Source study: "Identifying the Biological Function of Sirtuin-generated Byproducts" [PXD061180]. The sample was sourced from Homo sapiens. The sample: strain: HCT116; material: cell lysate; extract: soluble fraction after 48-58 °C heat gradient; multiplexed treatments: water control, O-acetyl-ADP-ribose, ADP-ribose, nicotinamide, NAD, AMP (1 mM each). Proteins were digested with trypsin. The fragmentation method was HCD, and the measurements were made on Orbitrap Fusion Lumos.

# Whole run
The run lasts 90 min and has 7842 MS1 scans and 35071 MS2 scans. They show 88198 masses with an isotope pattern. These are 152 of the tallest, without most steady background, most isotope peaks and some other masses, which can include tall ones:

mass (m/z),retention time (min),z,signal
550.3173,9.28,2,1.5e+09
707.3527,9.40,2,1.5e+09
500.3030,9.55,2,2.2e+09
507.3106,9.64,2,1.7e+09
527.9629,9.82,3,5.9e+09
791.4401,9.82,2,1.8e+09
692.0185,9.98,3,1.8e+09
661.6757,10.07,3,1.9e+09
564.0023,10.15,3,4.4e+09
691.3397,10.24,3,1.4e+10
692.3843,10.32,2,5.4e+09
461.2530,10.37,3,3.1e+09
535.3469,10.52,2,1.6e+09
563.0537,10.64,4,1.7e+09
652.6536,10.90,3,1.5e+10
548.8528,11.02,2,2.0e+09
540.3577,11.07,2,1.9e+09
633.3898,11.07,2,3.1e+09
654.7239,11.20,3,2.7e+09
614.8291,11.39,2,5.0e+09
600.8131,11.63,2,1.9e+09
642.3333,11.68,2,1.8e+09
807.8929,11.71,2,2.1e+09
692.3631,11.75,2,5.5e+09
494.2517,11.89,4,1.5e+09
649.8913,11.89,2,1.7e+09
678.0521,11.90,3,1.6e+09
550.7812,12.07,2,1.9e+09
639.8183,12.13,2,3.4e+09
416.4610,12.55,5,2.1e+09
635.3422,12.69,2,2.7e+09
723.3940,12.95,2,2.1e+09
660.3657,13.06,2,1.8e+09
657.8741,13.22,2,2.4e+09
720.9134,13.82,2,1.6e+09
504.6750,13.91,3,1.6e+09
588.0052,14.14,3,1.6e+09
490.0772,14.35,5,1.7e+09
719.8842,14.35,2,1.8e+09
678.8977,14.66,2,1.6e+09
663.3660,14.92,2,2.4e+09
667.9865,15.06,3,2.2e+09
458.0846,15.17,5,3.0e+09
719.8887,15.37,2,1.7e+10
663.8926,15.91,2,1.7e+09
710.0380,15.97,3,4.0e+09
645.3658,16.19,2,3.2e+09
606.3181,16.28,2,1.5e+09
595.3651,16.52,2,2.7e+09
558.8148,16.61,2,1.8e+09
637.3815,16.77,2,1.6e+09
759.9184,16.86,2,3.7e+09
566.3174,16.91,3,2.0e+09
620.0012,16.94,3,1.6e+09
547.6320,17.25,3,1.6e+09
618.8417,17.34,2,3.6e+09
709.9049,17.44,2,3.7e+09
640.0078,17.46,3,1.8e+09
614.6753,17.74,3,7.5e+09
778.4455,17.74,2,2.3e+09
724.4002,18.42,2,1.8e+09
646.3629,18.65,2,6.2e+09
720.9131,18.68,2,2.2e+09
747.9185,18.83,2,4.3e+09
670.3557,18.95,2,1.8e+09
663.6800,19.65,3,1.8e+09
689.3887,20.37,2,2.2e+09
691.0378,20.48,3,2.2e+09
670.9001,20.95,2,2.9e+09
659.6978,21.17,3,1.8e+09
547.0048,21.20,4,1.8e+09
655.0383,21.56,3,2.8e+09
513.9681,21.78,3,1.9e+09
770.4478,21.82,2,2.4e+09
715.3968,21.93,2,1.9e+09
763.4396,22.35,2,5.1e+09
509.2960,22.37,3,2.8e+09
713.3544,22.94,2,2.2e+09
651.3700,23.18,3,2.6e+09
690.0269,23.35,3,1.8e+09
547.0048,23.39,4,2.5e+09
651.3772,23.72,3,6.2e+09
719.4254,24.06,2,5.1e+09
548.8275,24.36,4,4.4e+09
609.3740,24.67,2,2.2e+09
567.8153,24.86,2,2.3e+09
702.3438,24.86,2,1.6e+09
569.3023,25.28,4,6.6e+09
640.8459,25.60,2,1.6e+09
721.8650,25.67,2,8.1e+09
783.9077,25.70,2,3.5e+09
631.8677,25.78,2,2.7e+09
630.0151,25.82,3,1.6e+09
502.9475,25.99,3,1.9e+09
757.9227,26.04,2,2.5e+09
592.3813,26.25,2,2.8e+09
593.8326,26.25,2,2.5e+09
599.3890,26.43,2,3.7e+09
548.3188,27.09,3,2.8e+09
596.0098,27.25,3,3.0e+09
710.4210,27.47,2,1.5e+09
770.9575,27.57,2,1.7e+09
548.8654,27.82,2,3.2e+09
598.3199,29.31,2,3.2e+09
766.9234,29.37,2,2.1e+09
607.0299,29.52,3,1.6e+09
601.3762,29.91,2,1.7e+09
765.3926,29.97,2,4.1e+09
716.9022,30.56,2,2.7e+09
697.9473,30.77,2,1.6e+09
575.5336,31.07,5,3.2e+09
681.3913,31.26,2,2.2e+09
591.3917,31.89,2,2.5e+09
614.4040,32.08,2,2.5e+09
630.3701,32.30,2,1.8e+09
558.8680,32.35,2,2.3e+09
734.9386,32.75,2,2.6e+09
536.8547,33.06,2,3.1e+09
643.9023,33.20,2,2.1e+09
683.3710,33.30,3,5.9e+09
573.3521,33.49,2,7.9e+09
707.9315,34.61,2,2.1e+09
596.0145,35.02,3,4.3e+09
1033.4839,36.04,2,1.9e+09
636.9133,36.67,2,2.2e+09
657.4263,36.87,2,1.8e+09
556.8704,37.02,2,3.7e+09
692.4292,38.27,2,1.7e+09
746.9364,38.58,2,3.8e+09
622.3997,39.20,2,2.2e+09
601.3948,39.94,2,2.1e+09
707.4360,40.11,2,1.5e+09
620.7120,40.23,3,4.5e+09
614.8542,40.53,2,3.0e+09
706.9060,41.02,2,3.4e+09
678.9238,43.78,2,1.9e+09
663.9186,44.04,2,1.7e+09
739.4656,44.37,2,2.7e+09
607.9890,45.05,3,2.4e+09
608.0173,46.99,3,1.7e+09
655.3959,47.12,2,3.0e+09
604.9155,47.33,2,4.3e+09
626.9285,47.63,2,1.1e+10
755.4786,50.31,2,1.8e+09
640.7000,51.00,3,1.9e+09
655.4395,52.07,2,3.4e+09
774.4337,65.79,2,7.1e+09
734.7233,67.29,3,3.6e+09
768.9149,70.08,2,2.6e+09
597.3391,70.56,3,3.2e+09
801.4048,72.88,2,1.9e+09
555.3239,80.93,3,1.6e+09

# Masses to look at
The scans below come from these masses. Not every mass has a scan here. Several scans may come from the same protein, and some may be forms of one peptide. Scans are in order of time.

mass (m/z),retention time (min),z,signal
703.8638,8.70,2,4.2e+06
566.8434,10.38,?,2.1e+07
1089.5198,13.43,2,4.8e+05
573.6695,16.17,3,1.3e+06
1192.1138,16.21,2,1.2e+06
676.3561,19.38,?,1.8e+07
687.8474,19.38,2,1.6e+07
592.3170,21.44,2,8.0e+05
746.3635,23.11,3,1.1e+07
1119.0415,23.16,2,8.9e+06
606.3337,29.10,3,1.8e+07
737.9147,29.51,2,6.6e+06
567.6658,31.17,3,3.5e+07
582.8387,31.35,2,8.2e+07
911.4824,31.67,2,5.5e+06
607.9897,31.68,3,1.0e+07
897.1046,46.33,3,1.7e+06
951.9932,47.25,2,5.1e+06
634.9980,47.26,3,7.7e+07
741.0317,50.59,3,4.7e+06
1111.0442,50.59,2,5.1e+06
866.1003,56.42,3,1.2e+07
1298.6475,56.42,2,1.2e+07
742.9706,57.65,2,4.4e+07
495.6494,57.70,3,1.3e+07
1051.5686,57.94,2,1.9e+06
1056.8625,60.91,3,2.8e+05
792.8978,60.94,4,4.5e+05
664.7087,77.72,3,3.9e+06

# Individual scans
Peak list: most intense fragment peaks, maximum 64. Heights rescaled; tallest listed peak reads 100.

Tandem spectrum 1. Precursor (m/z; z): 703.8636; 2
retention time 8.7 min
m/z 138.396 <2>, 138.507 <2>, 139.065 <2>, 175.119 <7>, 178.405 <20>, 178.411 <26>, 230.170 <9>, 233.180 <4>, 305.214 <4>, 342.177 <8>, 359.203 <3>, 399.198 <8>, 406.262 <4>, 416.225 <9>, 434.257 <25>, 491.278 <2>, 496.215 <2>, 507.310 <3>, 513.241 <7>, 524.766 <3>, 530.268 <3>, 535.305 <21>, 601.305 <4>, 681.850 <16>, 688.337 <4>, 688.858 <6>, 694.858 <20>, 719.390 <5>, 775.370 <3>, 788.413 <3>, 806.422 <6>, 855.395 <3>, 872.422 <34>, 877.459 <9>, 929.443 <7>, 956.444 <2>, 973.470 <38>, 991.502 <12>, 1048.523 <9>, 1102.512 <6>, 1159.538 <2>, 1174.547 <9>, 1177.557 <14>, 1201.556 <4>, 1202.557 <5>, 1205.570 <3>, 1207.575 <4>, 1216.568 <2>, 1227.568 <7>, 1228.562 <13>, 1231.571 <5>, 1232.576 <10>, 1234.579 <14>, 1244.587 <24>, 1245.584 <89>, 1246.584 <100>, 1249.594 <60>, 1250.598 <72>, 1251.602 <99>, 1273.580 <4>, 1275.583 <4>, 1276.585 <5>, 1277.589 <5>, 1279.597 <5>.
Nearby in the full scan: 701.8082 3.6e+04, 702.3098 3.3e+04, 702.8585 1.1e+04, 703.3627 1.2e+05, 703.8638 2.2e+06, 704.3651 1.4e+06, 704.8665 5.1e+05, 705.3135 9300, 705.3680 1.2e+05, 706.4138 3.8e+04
Annotation:
y1	175.12
whole tag	305.21
y3-NH3	342.18
y3	359.20
y4-NH3	399.20
a1	406.26
y4	416.23
b1	434.26
a2	507.31
y5-NH3	513.24
y5	530.27
b2	535.31
y6	601.31
y7	688.34
parent-H2O++	694.86
b4	719.39
y8	775.37
b5-H2O	788.41
b5	806.42
y9-NH3	855.40
y9	872.42
b6	877.46
y10-NH3	956.44
y10	973.47
b7	991.50
b8	1048.52
Top hit: (+304.21)-ETPSSANGPSR, probability 0.99
Source protein: BAG family molecular chaperone regulator 3 (BAG3, O95817)

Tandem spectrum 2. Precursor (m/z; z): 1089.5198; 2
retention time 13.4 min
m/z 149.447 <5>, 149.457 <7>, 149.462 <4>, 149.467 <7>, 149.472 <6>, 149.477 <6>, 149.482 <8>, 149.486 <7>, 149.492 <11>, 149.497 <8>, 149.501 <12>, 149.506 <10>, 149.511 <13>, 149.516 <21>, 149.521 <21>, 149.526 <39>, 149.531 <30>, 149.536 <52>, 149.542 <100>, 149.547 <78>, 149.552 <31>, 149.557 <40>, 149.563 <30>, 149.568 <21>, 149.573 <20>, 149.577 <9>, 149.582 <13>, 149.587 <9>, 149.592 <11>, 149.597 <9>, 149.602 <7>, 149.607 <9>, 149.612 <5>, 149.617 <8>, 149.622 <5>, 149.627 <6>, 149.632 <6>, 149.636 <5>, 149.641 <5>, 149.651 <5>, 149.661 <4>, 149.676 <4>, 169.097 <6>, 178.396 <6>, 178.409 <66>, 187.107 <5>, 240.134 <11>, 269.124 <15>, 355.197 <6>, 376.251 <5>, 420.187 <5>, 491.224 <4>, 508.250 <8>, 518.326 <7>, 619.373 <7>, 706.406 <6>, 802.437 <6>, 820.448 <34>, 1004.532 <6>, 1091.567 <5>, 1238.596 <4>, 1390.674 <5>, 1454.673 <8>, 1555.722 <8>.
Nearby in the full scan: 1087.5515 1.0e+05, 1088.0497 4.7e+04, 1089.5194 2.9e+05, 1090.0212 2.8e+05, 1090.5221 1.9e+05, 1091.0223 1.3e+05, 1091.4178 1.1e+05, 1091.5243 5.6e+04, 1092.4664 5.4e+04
Annotation:
y2-H2O	169.10
y2	187.11
y3-H2O	240.13
y4	355.20
b1	376.25
b3	518.33
b4	619.37
b5	706.41
b6-H2O	802.44
b6	820.45
b8	1004.53
b9	1091.57
b10	1238.60
b12-CH4SO	1390.67
b12	1454.67
b13	1555.72
Top hit: (+304.21)-AAATSNPSSM(+15.99)TDTPGNPAAP, probability 0.90
Source protein: BAG family molecular chaperone regulator 3 (BAG3, O95817)

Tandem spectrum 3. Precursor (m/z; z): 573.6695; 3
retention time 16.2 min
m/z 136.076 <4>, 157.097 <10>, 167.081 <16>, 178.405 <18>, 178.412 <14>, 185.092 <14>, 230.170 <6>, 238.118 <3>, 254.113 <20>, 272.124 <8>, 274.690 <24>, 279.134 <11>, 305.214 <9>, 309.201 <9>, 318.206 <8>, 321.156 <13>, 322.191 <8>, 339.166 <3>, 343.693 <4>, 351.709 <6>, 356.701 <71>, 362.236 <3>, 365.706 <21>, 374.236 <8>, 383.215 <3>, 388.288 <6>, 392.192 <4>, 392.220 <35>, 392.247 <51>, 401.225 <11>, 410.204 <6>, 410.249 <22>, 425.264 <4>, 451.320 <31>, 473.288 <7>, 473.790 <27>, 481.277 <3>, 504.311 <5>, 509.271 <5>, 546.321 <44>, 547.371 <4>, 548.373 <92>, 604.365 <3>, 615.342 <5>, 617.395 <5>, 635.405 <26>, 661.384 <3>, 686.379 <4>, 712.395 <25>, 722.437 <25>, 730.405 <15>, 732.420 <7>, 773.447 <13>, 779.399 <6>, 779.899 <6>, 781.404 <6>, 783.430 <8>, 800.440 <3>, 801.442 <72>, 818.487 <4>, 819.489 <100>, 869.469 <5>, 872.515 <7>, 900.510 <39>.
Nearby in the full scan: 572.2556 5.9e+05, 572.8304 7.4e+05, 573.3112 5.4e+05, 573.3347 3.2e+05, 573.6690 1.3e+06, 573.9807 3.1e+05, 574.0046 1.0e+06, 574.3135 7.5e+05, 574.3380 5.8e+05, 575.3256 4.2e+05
Annotation:
internal PS-CO	157.10
internal PS-H2O	167.08
internal PS	185.09
internal PSS-H2O	254.11
internal PSS	272.12
y2++	274.69
whole tag	305.21
y3-H2O++	309.20
y3++	318.21
internal PGPS	339.17
b1	392.25
internal PGPSA	410.20
y5++	410.25
y1	451.32
internal PGPSAV	509.27
b3	546.32
y2	548.37
y3-H2O	617.40
y3	635.41
b5-H2O	712.40
y4	722.44
b5	730.41
a6	773.45
b6-H2O	783.43
b6	801.44
y5	819.49
a7	872.52
b7	900.51
Top hit: (+304.21)-SPGPSAVPSSPK(+304.21), probability 0.99
Source protein: BAG family molecular chaperone regulator 3 (BAG3, O95817)

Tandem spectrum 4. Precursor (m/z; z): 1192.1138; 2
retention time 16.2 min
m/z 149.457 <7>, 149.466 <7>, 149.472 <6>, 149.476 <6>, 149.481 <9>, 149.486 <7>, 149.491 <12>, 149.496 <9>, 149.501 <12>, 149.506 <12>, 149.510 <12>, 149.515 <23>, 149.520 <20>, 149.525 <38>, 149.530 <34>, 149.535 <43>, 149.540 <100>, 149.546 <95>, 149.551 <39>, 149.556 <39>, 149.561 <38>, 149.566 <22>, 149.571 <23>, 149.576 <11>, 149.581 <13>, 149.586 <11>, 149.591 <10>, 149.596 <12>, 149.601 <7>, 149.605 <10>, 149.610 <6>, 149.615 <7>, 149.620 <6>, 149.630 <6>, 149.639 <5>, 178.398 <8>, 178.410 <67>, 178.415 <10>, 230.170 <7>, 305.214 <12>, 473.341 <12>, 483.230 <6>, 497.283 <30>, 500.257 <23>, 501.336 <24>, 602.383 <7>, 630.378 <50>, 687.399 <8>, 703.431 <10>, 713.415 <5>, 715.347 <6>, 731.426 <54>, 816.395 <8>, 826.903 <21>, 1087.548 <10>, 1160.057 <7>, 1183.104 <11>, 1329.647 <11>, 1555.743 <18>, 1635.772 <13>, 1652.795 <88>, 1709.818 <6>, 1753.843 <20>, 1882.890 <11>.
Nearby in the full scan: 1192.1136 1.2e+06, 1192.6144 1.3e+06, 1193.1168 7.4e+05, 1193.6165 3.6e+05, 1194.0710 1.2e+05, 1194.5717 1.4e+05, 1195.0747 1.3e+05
Annotation:
whole tag	305.21
a2	473.34
y4-NH3	483.23
y4	500.26
b2	501.34
a3	602.38
b3	630.38
a4	703.43
b4-H2O	713.42
y6	715.35
b4	731.43
y7	816.40
y15++	826.90
y10	1087.55
parent-H2O++	1183.10
y12	1329.65
y14	1555.74
y15-NH3	1635.77
y15	1652.80
y16	1753.84
y17	1882.89
Top hit: (+304.21)-PVETPPEQNGTLTSQPNNR, probability 0.99
Source protein: Synaptosomal-associated protein 29 (SNAP29, O95721)

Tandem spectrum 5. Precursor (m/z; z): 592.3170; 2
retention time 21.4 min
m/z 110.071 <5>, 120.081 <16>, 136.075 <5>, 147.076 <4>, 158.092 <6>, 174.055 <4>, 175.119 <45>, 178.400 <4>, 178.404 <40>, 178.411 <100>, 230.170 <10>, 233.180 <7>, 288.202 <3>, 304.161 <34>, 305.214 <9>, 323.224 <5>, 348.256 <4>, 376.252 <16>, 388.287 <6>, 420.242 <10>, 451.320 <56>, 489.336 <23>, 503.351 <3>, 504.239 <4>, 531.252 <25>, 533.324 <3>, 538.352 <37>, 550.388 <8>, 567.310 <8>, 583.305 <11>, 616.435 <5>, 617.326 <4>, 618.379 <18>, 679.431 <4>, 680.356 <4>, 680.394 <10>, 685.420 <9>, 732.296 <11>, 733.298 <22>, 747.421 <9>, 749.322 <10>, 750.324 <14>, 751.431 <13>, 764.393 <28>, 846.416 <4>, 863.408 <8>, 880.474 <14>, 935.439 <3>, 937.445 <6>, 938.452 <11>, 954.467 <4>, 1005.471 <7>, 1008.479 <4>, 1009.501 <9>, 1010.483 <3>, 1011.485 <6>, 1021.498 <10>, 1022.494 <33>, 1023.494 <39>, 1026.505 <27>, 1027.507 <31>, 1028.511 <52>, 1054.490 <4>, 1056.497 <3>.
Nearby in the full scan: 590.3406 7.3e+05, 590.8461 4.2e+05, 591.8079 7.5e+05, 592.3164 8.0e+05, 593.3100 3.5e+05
Annotation:
F immonium	120.08
y1-NH3	158.09
y1	175.12
y2	304.16
whole tag	305.21
b1	420.24
y4	504.24
b2	567.31
y5	617.33
b3	680.39
b4	751.43
y6	764.39
b5	880.47
Top hit: (+304.21)-DFLAEER, probability 0.99
Source protein: Phosphatidate phosphatase LPIN3 (LPIN3, Q9BQK8)

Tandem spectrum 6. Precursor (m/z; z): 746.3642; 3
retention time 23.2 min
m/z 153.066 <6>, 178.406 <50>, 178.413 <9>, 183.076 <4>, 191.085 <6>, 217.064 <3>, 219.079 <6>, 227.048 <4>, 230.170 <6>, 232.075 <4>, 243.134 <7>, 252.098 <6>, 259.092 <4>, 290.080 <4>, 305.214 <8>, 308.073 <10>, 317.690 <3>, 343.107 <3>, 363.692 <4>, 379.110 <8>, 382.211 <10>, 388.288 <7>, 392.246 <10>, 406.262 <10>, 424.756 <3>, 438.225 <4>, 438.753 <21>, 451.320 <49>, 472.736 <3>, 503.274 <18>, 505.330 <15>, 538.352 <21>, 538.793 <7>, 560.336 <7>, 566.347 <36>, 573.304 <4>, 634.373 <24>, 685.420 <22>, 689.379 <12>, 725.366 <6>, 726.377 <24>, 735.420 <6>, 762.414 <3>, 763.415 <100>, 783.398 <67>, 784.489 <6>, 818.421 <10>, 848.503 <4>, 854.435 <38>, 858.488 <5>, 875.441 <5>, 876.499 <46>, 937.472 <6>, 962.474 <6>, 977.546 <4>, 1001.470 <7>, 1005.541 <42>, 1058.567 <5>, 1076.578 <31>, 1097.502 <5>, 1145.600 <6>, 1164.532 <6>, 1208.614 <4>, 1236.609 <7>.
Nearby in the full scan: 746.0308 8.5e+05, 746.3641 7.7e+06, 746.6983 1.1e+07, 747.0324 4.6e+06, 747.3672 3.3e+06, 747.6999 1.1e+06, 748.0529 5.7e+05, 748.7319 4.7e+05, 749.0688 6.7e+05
Annotation:
internal M(+15.99)A-CO	191.09
internal M(+15.99)A	219.08
internal AC(+57.02)	232.08
internal EI	243.13
internal EE	259.09
whole tag	305.21
internal C(+57.02)M(+15.99)	308.07
y3++	363.69
internal AC(+57.02)M(+15.99)	379.11
b1	406.26
y1	451.32
b2	505.33
y2	566.35
b3	634.37
y3	726.38
a4	735.42
b4	763.42
y4	783.40
a5	848.50
y5	854.44
b5-H2O	858.49
b5	876.50
y6-CH4SO	937.47
a6	977.55
y6	1001.47
b6	1005.54
b7-H2O	1058.57
b7	1076.58
y7-CH4SO	1097.50
a8	1208.61
b8	1236.61
Top hit: (+304.21)-TVEEIEAC(+57.02)M(+15.99)AGC(+57.02)DK(+304.21), probability 0.99
Source protein: Xaa-Pro dipeptidase (PEPD, P12955)

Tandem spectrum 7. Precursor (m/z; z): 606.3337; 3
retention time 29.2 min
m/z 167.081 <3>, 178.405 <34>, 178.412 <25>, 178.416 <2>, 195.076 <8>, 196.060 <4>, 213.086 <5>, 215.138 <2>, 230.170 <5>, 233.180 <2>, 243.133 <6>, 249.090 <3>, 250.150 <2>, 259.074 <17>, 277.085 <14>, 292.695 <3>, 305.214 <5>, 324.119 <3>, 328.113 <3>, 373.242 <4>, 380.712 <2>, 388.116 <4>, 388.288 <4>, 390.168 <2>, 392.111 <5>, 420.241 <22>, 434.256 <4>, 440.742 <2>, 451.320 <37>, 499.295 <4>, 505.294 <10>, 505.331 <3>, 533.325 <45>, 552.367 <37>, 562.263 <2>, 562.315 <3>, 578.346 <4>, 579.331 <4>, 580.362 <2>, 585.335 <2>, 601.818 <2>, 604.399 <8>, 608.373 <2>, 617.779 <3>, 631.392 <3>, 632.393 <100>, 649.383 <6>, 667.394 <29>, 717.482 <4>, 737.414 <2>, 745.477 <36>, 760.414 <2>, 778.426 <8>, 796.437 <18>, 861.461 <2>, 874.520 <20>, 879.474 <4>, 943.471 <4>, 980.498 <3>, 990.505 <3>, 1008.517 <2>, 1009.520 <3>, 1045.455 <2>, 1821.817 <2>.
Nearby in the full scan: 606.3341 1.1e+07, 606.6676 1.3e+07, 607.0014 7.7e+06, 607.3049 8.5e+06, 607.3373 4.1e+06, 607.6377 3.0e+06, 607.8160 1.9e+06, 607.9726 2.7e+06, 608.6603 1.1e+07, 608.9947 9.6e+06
Annotation:
internal IE-CO	215.14
internal IE	243.13
internal EM(+15.99)-CO	249.09
internal EM(+15.99)-H2O	259.07
internal EM(+15.99)	277.09
whole tag	305.21
internal IEM(+15.99)	390.17
internal M(+15.99)ED	392.11
b1	420.24
y1	451.32
a2	505.33
b2	533.33
y2	552.37
a3	604.40
b3	632.39
y3-H2O	649.38
y3	667.39
a4	717.48
b4	745.48
y4-H2O	778.43
y4	796.44
b5	874.52
y5-CH4SO	879.47
y5	943.47
y6-CH4SO	1008.52
y6-CH4SO iso1	1009.52
Top hit: (+304.21)-DIVIEM(+15.99)EDTK(+304.21), probability 0.99
Source protein: Myoferlin (MYOF, Q9NZM1)

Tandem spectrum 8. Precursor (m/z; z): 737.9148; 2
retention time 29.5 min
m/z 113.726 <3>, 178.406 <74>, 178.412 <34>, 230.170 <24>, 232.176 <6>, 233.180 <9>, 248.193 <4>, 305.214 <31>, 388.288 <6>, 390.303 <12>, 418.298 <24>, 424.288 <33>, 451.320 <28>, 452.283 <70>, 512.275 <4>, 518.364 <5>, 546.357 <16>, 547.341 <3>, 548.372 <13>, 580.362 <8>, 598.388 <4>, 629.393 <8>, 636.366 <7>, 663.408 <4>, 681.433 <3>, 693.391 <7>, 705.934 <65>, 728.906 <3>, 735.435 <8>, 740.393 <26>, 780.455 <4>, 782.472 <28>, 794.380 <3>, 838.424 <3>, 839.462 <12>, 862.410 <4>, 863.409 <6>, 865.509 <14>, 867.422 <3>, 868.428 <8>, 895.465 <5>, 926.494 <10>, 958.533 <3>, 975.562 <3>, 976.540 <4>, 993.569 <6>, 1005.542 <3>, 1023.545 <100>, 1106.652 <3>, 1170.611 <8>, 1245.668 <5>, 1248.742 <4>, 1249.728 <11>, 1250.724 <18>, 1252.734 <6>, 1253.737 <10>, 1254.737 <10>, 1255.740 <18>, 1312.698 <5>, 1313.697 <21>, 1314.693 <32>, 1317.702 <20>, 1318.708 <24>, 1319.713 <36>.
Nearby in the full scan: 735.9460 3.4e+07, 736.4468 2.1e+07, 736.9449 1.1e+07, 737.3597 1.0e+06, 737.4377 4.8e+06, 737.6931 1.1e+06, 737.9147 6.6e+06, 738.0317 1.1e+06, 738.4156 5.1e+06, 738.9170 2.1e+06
Annotation:
whole tag	305.21
a1	424.29
y1	451.32
b1	452.28
y6++	512.28
y2	580.36
b3	636.37
parent-H2O++	728.91
b4	735.44
y3	740.39
y4	839.46
b5	895.47
y5	926.49
y6-H2O	1005.54
y6	1023.55
Top hit: (+304.21)-FPSVC(+57.02)EK(+304.21), probability 0.99
Source protein: Myoferlin (MYOF, Q9NZM1)

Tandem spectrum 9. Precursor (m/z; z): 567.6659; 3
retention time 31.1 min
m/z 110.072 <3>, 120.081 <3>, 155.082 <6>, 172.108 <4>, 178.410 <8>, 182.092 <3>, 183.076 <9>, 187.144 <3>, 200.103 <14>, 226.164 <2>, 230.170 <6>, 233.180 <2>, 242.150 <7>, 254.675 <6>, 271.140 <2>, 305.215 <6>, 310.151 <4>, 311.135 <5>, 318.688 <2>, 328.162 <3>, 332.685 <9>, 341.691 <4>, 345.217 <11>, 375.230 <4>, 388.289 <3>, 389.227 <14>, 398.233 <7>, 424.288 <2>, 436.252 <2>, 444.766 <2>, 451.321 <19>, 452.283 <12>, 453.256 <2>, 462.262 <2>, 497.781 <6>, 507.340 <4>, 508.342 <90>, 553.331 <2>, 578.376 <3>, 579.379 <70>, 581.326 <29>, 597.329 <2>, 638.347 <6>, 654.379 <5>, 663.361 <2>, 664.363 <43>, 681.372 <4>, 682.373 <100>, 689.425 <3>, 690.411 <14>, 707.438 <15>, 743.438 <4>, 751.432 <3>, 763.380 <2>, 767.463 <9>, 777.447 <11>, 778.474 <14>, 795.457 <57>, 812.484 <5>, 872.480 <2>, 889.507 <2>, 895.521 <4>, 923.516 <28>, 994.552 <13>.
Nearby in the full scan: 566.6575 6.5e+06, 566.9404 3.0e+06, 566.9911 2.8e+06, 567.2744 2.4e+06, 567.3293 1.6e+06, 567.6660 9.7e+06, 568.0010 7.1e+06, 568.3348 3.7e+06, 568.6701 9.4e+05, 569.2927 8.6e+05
Annotation:
F immonium	120.08
internal QA-CO	172.11
internal QA	200.10
y1++	226.16
internal LQ	242.15
y2++	254.68
internal AQA	271.14
whole tag	305.22
internal QAQ	328.16
a1	424.29
y1	451.32
b1	452.28
y2	508.34
a2	553.33
y3	579.38
b2	581.33
a3	654.38
b3-H2O	664.36
b3	682.37
y4-H2O	689.43
y4-NH3	690.41
y4	707.44
a4	767.46
b4-H2O	777.45
y5	778.47
b4	795.46
y6-NH3	889.51
a5	895.52
b5	923.52
b6	994.55
Top hit: (+304.21)-FETLQAQAGK(+304.21), probability 0.99
Source protein: Keratin, type II cytoskeletal 7 (KRT7, P08729) (or a close relative)

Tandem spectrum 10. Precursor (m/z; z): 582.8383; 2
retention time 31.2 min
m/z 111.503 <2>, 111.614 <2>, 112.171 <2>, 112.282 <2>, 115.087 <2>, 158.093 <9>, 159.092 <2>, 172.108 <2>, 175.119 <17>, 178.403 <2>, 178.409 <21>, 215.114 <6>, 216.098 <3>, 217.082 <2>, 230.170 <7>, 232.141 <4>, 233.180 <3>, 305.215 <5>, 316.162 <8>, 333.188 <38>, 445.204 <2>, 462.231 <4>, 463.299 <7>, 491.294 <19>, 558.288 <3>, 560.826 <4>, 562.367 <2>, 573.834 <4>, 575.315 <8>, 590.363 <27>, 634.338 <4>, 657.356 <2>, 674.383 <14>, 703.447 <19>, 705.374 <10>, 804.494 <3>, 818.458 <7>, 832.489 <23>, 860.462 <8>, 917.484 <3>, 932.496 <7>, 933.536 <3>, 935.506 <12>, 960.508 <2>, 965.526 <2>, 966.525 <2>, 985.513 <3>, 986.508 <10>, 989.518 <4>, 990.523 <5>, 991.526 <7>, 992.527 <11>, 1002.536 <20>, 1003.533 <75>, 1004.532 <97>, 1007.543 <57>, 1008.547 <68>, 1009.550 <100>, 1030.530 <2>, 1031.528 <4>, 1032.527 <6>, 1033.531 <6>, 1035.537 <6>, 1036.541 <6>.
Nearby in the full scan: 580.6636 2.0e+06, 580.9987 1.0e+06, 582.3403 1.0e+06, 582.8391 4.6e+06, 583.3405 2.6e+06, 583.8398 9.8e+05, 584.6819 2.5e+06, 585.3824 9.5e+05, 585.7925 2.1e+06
Annotation:
y1-NH3	158.09
W immonium	159.09
y1	175.12
y2-NH3	215.11
y2	232.14
whole tag	305.22
y3-NH3	316.16
y3	333.19
y4-NH3	445.20
y4	462.23
a1	463.30
b1	491.29
y5-NH3	558.29
a2	562.37
parent-H2O++	573.83
y5	575.32
b2	590.36
y6-NH3	657.36
y6	674.38
b3	703.45
a4	804.49
b4	832.49
b5	933.54
Top hit: (+304.21)-WVLETGR, probability 0.99
Source protein: Nuclear pore membrane glycoprotein 210 (NUP210, Q8TEM1)

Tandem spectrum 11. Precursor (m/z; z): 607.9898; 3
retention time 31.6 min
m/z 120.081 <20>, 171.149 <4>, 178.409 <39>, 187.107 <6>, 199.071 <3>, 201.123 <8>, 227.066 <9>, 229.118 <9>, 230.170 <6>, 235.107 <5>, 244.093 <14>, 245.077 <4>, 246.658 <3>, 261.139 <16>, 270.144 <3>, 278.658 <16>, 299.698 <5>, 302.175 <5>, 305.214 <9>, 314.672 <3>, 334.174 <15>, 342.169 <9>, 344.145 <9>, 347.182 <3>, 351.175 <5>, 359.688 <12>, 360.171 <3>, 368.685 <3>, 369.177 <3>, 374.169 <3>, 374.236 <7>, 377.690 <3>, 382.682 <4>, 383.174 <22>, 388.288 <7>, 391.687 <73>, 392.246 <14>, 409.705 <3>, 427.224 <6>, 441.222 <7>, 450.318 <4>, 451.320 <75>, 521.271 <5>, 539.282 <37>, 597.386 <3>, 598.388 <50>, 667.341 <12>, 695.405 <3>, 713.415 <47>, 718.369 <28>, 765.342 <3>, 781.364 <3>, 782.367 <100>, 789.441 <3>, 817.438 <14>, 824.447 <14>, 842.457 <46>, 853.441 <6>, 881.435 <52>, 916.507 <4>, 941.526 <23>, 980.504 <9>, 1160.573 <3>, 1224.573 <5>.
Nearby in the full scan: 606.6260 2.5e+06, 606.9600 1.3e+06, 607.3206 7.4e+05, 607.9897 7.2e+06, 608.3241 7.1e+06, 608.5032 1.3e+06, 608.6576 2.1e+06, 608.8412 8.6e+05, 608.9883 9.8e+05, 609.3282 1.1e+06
Annotation:
F immonium	120.08
internal VE-CO	201.12
internal ED-H2O	227.07
internal VE	229.12
internal QD	244.09
internal ED	245.08
y2++	299.70
whole tag	305.21
internal VED	344.15
b1	392.25
y1	451.32
b2-H2O	521.27
b2	539.28
y2	598.39
b3	667.34
y3-H2O	695.41
y3	713.42
b4-CH4SO	718.37
b4-NH3	765.34
b4	782.37
b5-CH4SO	817.44
y4-H2O	824.45
y4	842.46
a5	853.44
b5	881.44
b6-CH4SO	916.51
y5	941.53
b6	980.50
b8-CH4SO	1160.57
b8	1224.57
Top hit: (+304.21)-SM(+15.99)QDVVEDFK(+304.21), probability 0.99
Source protein: Keratin, type II cytoskeletal 7 (KRT7, P08729) (or a close relative)

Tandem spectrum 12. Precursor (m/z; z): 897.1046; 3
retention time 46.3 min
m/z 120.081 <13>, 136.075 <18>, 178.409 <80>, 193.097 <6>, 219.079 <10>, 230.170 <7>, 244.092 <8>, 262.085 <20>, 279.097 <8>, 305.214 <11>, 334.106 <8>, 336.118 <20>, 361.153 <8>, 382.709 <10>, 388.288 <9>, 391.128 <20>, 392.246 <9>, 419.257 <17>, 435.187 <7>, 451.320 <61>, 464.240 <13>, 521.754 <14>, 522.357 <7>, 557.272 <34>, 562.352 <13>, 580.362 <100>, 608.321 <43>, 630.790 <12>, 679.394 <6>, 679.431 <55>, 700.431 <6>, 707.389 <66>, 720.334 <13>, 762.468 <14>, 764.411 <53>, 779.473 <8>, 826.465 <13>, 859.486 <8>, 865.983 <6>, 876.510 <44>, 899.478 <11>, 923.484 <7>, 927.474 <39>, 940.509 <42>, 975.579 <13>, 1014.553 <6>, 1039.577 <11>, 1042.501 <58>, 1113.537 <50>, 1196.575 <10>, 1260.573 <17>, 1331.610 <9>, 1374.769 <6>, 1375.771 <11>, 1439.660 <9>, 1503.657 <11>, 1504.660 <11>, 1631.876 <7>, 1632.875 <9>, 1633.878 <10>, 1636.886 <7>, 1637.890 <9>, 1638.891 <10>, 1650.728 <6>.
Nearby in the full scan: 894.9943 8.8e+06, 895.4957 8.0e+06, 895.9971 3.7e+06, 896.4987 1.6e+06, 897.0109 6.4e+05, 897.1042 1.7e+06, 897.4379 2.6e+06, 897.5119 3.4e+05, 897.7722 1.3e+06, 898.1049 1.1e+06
Annotation: -
Top hit: no reliable match

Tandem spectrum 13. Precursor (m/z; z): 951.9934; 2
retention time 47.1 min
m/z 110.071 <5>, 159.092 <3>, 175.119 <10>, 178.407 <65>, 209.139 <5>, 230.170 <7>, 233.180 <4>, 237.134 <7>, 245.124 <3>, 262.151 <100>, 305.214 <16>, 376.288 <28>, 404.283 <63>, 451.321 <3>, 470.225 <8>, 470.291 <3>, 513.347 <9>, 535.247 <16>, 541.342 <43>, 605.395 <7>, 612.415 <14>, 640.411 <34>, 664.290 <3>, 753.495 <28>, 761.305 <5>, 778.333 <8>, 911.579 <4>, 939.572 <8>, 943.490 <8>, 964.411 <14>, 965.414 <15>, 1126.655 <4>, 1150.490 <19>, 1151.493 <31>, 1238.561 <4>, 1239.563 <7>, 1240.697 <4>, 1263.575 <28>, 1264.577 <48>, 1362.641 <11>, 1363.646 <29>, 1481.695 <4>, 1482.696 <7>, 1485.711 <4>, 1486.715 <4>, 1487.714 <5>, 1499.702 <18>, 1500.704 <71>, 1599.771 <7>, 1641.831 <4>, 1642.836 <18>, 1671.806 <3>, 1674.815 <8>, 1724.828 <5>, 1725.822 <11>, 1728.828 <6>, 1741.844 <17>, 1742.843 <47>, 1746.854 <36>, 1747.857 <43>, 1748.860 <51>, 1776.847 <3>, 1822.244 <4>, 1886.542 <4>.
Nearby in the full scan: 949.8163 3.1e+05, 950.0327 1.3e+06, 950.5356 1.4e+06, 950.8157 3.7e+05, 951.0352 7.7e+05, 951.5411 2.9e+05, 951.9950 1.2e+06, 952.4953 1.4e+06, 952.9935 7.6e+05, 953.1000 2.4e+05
Annotation:
H immonium	110.07
W immonium	159.09
y1	175.12
internal HV-CO	209.14
internal HV	237.13
y2-NH3	245.12
y2	262.15
whole tag	305.21
a1	376.29
b1	404.28
a2	513.35
y5	535.25
b2	541.34
a3	612.42
b3	640.41
y6	664.29
b4	753.50
y7-NH3	761.31
y7	778.33
a5	911.58
b5	939.57
y8	964.41
y8 iso1	965.41
y9	1150.49
y10	1263.58
y11	1362.64
y12-H2O	1481.70
y12-H2O iso1	1482.70
y12	1499.70
b11	1641.83
Top hit: (+304.21)-VHVLWWNESADSR, probability 0.99
Source protein: Protein NipSnap homolog 3A (NIPSNAP3A, Q9UFN0) (or a close relative)

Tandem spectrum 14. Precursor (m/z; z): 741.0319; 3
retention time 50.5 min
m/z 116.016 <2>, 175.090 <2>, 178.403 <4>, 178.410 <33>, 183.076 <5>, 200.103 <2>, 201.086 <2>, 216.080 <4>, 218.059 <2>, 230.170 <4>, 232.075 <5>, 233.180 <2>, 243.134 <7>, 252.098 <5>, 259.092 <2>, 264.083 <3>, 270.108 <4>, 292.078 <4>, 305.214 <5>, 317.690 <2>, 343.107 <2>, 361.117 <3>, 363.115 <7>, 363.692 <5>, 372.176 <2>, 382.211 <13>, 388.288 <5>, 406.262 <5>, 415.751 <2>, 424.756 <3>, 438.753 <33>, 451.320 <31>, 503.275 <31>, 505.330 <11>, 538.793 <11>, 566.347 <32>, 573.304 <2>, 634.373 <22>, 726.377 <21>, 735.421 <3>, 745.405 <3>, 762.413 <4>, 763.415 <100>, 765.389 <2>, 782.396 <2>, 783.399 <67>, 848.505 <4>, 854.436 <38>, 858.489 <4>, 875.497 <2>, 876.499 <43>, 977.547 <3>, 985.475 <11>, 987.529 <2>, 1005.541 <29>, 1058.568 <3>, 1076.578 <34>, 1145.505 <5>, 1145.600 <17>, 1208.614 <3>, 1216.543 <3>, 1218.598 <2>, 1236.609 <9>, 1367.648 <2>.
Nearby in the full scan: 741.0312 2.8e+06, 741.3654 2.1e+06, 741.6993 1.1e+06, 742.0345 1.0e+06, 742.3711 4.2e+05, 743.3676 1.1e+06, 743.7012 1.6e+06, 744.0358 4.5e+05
Compared with scan 6, this peptide measures about 16.00 Da lighter. Shared peaks include that scan's b7, b8, y1, y2, y3, y3++, y4 and y5. Shifted by that mass: that scan's y6 to 985.48.
Annotation:
internal EA-H2O	183.08
internal EA	201.09
internal GC(+57.02)	218.06
internal AC(+57.02)	232.08
internal EI	243.13
internal EE	259.09
internal C(+57.02)M-CO	264.08
internal C(+57.02)M	292.08
whole tag	305.21
internal EAC(+57.02)-H2O	343.11
internal EAC(+57.02)	361.12
internal AC(+57.02)M	363.12
y3++	363.69
internal EEI	372.18
b1	406.26
y1	451.32
b2	505.33
y2	566.35
b3	634.37
y3	726.38
a4	735.42
b4-H2O	745.41
b4	763.42
y4-H2O	765.39
y4	783.40
a5	848.51
y5	854.44
b5-H2O	858.49
b5	876.50
a6	977.55
y6	985.48
b6-H2O	987.53
b6	1005.54
b7-H2O	1058.57
b7	1076.58
y7	1145.51
a8	1208.61
y8	1216.54
b8-H2O	1218.60
b8	1236.61
b9	1367.65
Top hit: (+304.21)-TVEEIEAC(+57.02)MAGC(+57.02)DK(+304.21), probability 0.99
Source protein: Xaa-Pro dipeptidase (PEPD, P12955)

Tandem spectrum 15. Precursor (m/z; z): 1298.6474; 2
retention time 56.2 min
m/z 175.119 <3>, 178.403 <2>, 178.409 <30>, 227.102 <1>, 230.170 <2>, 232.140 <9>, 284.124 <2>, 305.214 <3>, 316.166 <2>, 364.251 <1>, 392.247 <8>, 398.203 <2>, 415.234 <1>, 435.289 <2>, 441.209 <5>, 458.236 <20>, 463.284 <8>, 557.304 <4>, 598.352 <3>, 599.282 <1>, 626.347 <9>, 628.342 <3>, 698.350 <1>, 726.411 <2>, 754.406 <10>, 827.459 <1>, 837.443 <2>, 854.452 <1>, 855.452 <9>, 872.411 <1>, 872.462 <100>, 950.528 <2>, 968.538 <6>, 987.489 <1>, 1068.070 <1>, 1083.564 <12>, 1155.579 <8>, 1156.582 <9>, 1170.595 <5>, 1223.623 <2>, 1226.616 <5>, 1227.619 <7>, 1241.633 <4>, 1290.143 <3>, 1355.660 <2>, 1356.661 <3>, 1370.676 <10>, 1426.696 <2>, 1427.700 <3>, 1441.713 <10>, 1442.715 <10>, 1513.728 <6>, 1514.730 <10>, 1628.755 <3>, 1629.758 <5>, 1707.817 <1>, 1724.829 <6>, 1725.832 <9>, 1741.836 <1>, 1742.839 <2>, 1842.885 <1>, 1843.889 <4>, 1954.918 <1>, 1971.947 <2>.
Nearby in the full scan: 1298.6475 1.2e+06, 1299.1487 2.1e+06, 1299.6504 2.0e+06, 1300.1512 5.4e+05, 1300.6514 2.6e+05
Annotation:
y1	175.12
internal PE	227.10
y2	232.14
internal PAD	284.12
whole tag	305.21
internal PFA	316.17
a1	364.25
b1	392.25
internal PFAV	415.23
a2	435.29
y4-NH3	441.21
y4	458.24
b2	463.28
y5	557.30
a3	598.35
internal PADPFA	599.28
b3	626.35
y6	628.34
a4	726.41
b4	754.41
a5	827.46
b5-H2O	837.44
y8-H2O	854.45
b5	855.45
y8	872.46
b6-H2O	950.53
b6	968.54
y9	987.49
b7	1083.56
y11	1155.58
y11 iso1	1156.58
b8	1170.60
b9-H2O	1223.62
y12	1226.62
y12 iso1	1227.62
b9	1241.63
parent-NH3++	1290.14
y13	1355.66
y13 iso1	1356.66
b10	1370.68
y14	1426.70
y14 iso1	1427.70
b11	1441.71
b11 iso1	1442.72
y15	1513.73
y15 iso1	1514.73
y16	1628.76
y16 iso1	1629.76
b14-NH3	1707.82
b14	1724.83
b14 iso1	1725.83
y17	1741.84
y18	1842.89
Top hit: (+304.21)-SAYQTIDSAEAPADPFAVPEGR, probability 0.99
Source protein: Type-1 angiotensin II receptor-associated protein (AGTRAP, Q6RW13)

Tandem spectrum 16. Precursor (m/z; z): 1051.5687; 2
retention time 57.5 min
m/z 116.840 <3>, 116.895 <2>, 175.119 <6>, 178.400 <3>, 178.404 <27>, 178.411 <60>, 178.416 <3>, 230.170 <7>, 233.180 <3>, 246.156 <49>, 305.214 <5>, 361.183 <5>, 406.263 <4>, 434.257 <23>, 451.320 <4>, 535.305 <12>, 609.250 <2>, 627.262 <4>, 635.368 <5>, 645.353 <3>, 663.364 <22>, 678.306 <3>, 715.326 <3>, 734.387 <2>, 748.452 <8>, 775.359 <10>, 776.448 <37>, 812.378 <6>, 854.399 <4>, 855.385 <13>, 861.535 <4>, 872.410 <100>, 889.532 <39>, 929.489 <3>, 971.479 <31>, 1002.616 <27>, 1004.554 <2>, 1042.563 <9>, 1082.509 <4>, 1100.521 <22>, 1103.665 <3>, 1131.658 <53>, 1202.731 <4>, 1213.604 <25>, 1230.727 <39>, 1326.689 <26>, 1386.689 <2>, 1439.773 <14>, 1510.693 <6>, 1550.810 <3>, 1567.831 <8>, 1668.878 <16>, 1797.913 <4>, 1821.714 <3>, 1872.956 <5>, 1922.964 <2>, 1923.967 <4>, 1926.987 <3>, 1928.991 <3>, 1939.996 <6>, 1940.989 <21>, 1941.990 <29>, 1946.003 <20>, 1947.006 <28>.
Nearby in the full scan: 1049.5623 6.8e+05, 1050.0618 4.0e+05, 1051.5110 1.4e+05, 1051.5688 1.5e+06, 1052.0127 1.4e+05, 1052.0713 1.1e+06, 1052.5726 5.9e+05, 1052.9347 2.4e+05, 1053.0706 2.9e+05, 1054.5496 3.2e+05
Annotation:
y1	175.12
y2	246.16
whole tag	305.21
y3	361.18
a1	406.26
b1	434.26
b2	535.31
internal PPSTED	627.26
a3	635.37
b3-H2O	645.35
b3	663.36
y6	678.31
a4	748.45
y7	775.36
b4	776.45
y8-H2O	854.40
y8-NH3	855.39
a5	861.54
y8	872.41
b5	889.53
y9	971.48
b6	1002.62
parent-H2O++	1042.56
y10-H2O	1082.51
y10	1100.52
a7	1103.67
b7	1131.66
a8	1202.73
y11	1213.60
b8	1230.73
y12	1326.69
y13	1439.77
y14-NH3	1550.81
y14	1567.83
y15	1668.88
Top hit: (+304.21)-ETQLLLEVPPSTEDAR, probability 0.99
Source protein: Tumor necrosis factor receptor superfamily member 18 (TNFRSF18, Q9Y5U5)

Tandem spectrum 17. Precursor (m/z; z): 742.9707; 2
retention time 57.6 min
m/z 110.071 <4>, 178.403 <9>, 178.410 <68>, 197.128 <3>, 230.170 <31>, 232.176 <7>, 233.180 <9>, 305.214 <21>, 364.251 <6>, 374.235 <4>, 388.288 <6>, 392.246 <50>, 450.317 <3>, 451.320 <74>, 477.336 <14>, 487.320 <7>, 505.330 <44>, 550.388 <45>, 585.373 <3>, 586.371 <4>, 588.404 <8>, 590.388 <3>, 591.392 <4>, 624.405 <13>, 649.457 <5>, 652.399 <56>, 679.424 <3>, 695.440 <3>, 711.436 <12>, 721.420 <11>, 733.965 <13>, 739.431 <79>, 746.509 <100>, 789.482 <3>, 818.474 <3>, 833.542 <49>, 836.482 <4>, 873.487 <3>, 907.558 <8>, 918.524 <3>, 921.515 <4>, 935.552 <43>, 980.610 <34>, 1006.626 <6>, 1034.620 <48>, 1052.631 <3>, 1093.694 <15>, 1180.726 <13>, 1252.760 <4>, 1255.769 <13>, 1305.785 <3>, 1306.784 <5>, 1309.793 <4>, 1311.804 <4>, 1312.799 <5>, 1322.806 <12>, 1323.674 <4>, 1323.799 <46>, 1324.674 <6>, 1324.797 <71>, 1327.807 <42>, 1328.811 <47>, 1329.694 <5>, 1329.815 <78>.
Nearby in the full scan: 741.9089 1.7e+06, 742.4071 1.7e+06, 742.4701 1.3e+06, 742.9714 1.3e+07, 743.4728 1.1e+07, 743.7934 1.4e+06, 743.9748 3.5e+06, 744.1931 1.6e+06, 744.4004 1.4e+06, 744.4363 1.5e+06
Annotation:
internal PV	197.13
whole tag	305.21
a1	364.25
b1	392.25
y1	451.32
a2	477.34
b2-H2O	487.32
b2	505.33
y2	550.39
a3	624.41
y3	649.46
b3	652.40
a4	711.44
b4-H2O	721.42
parent-H2O++	733.97
b4	739.43
y4	746.51
b5-H2O	818.47
y5	833.54
b5	836.48
a6	907.56
b6	935.55
y6	980.61
a7	1006.63
b7	1034.62
y7	1093.69
Top hit: (+304.21)-SIFSPVVK(+304.21), probability 0.99
Source protein: Myoferlin (MYOF, Q9NZM1)

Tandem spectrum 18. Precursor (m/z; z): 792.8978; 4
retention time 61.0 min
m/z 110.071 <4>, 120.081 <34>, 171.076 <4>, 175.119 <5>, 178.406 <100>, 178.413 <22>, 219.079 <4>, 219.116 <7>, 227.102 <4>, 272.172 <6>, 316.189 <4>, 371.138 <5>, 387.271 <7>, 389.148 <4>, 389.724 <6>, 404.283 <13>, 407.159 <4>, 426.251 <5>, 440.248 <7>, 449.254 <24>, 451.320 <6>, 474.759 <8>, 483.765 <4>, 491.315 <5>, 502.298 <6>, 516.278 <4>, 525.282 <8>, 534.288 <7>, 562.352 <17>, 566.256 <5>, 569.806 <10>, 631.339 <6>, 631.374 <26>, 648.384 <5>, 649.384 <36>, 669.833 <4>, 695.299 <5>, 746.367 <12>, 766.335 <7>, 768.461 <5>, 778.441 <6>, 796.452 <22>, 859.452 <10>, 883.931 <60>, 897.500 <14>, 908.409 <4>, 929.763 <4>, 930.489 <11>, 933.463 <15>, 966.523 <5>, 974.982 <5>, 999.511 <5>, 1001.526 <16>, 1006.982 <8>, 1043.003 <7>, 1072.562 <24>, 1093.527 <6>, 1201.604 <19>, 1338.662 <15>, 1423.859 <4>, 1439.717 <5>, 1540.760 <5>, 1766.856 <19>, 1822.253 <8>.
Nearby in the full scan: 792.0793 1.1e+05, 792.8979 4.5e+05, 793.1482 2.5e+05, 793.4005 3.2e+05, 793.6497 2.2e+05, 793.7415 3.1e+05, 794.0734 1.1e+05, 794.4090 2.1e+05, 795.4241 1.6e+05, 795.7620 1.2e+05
Annotation:
H immonium	110.07
F immonium	120.08
y1	175.12
internal AM(+15.99)	219.08
internal PE	227.10
y3	387.27
b1	404.28
internal STAM(+15.99)	407.16
b2	491.32
y4	502.30
b3	562.35
internal PETTH	566.26
y5	631.34
b4-H2O	631.37
b4	649.38
y12++	669.83
internal PETTHE	695.30
y6	746.37
a5	768.46
b5-H2O	778.44
b5	796.45
y7	859.45
y16++	883.93
b6	897.50
y8	930.49
y17++	933.46
b7-H2O	966.52
y18-CH4SO++	974.98
y9	1001.53
y18++	1006.98
y10	1072.56
y11	1201.60
y12	1338.66
y13	1439.72
y14	1540.76
y16	1766.86
Top hit: (+304.21)-VSASFTSTAM(+15.99)VPETTHEAAAIDEDVLR, probability 0.99
Source protein: RING-type E3 ubiquitin-protein ligase PPIL2 (PPIL2, Q13356)

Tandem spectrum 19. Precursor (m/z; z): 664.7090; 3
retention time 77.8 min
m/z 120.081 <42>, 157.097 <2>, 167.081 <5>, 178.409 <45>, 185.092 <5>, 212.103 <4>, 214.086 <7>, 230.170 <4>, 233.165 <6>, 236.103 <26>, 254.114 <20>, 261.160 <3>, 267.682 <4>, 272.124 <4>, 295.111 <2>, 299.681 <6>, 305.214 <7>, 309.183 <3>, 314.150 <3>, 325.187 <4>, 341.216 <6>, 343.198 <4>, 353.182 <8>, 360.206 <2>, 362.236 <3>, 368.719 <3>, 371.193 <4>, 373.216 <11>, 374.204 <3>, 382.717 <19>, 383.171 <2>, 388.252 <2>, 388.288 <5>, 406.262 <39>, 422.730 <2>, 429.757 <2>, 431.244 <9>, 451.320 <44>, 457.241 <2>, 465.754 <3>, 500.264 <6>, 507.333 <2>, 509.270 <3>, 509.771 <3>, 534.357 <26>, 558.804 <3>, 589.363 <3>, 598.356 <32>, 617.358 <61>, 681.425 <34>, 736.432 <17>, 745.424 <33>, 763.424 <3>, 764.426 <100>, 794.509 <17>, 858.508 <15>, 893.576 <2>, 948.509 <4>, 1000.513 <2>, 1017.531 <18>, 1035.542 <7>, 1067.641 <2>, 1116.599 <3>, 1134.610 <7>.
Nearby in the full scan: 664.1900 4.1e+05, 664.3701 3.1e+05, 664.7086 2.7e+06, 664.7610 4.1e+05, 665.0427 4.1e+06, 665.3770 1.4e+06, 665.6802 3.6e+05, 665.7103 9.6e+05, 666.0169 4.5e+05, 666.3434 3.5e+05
Annotation:
F immonium	120.08
internal PS-CO	157.10
internal PS-H2O	167.08
internal PS	185.09
internal PN	212.10
internal LF-CO	233.17
internal PSS-H2O	254.11
internal LF	261.16
y2-CH4SO++	267.68
internal PSS	272.12
internal FM(+15.99)	295.11
y2++	299.68
whole tag	305.21
y3-CH4SO++	341.22
internal PSSV	371.19
y3++	373.22
b1	406.26
y4++	429.76
y1	451.32
y2-CH4SO	534.36
a3	589.36
y2	598.36
b3	617.36
y3-CH4SO	681.43
a4	736.43
y3	745.42
b4	764.43
y4-CH4SO	794.51
y4	858.51
y5-CH4SO	893.58
b6	948.51
b7-H2O	1017.53
b7	1035.54
y7-CH4SO	1067.64
b8-H2O	1116.60
b8	1134.61
Top hit: (+304.21)-TPNFPSSVLFM(+15.99)K(+304.21), probability 0.99
Source protein: Myoferlin (MYOF, Q9NZM1)

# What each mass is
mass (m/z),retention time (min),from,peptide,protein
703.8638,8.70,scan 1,(+304.21)-ETPSSANGPSR,BAG3
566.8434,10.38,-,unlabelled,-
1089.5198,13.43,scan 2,(+304.21)-AAATSNPSSM(+15.99)TDTPGNPAAP,BAG3
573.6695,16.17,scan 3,(+304.21)-SPGPSAVPSSPK(+304.21),BAG3
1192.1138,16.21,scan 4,(+304.21)-PVETPPEQNGTLTSQPNNR,SNAP29
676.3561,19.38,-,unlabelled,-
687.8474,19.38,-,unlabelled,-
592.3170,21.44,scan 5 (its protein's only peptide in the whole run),(+304.21)-DFLAEER,LPIN3 (rests on one peptide)
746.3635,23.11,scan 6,(+304.21)-TVEEIEAC(+57.02)M(+15.99)AGC(+57.02)DK(+304.21),PEPD
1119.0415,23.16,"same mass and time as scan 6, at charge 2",(+304.21)-TVEEIEAC(+57.02)M(+15.99)AGC(+57.02)DK(+304.21),PEPD
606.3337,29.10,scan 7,(+304.21)-DIVIEM(+15.99)EDTK(+304.21),MYOF
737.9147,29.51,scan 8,(+304.21)-FPSVC(+57.02)EK(+304.21),MYOF
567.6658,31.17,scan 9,(+304.21)-FETLQAQAGK(+304.21),KRT7 (or a close relative)
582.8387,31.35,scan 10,(+304.21)-WVLETGR,NUP210
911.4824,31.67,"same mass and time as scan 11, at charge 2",(+304.21)-SM(+15.99)QDVVEDFK(+304.21),KRT7 (or a close relative)
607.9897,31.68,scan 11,(+304.21)-SM(+15.99)QDVVEDFK(+304.21),KRT7 (or a close relative)
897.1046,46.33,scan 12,unlabelled,-
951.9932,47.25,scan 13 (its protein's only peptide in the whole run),(+304.21)-VHVLWWNESADSR,NIPSNAP3A (or a close relative) (rests on one peptide)
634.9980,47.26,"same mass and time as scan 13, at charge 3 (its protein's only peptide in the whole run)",(+304.21)-VHVLWWNESADSR,NIPSNAP3A (or a close relative) (rests on one peptide)
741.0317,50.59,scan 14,(+304.21)-TVEEIEAC(+57.02)MAGC(+57.02)DK(+304.21),PEPD
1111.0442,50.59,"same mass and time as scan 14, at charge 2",(+304.21)-TVEEIEAC(+57.02)MAGC(+57.02)DK(+304.21),PEPD
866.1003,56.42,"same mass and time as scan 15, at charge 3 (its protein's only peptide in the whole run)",(+304.21)-SAYQTIDSAEAPADPFAVPEGR,AGTRAP (rests on one peptide)
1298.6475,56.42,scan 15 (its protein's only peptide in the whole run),(+304.21)-SAYQTIDSAEAPADPFAVPEGR,AGTRAP (rests on one peptide)
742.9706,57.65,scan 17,(+304.21)-SIFSPVVK(+304.21),MYOF
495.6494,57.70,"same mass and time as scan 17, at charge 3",(+304.21)-SIFSPVVK(+304.21),MYOF
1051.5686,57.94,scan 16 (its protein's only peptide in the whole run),(+304.21)-ETQLLLEVPPSTEDAR,TNFRSF18 (rests on one peptide)
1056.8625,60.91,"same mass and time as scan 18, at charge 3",(+304.21)-VSASFTSTAM(+15.99)VPETTHEAAAIDEDVLR,PPIL2
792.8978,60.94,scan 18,(+304.21)-VSASFTSTAM(+15.99)VPETTHEAAAIDEDVLR,PPIL2
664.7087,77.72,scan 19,(+304.21)-TPNFPSSVLFM(+15.99)K(+304.21),MYOF

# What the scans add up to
- Scans 1, 2 and 3: 3 peptides of BAG family molecular chaperone regulator 3 (BAG3, O95817). These scans cover residues 61-71, 377-388 and 556-575 of its 575 residues.
- Scans 7, 8, 17 and 19: 4 peptides of Myoferlin (MYOF, Q9NZM1). These scans cover residues 431-437, 1230-1237, 1349-1360 and 1427-1436 of its 2061 residues.
- Scans 9 and 11: 2 peptides of Keratin, type II cytoskeletal 7 (KRT7, P08729). These scans cover residues 168-177 and 287-296 of its 469 residues.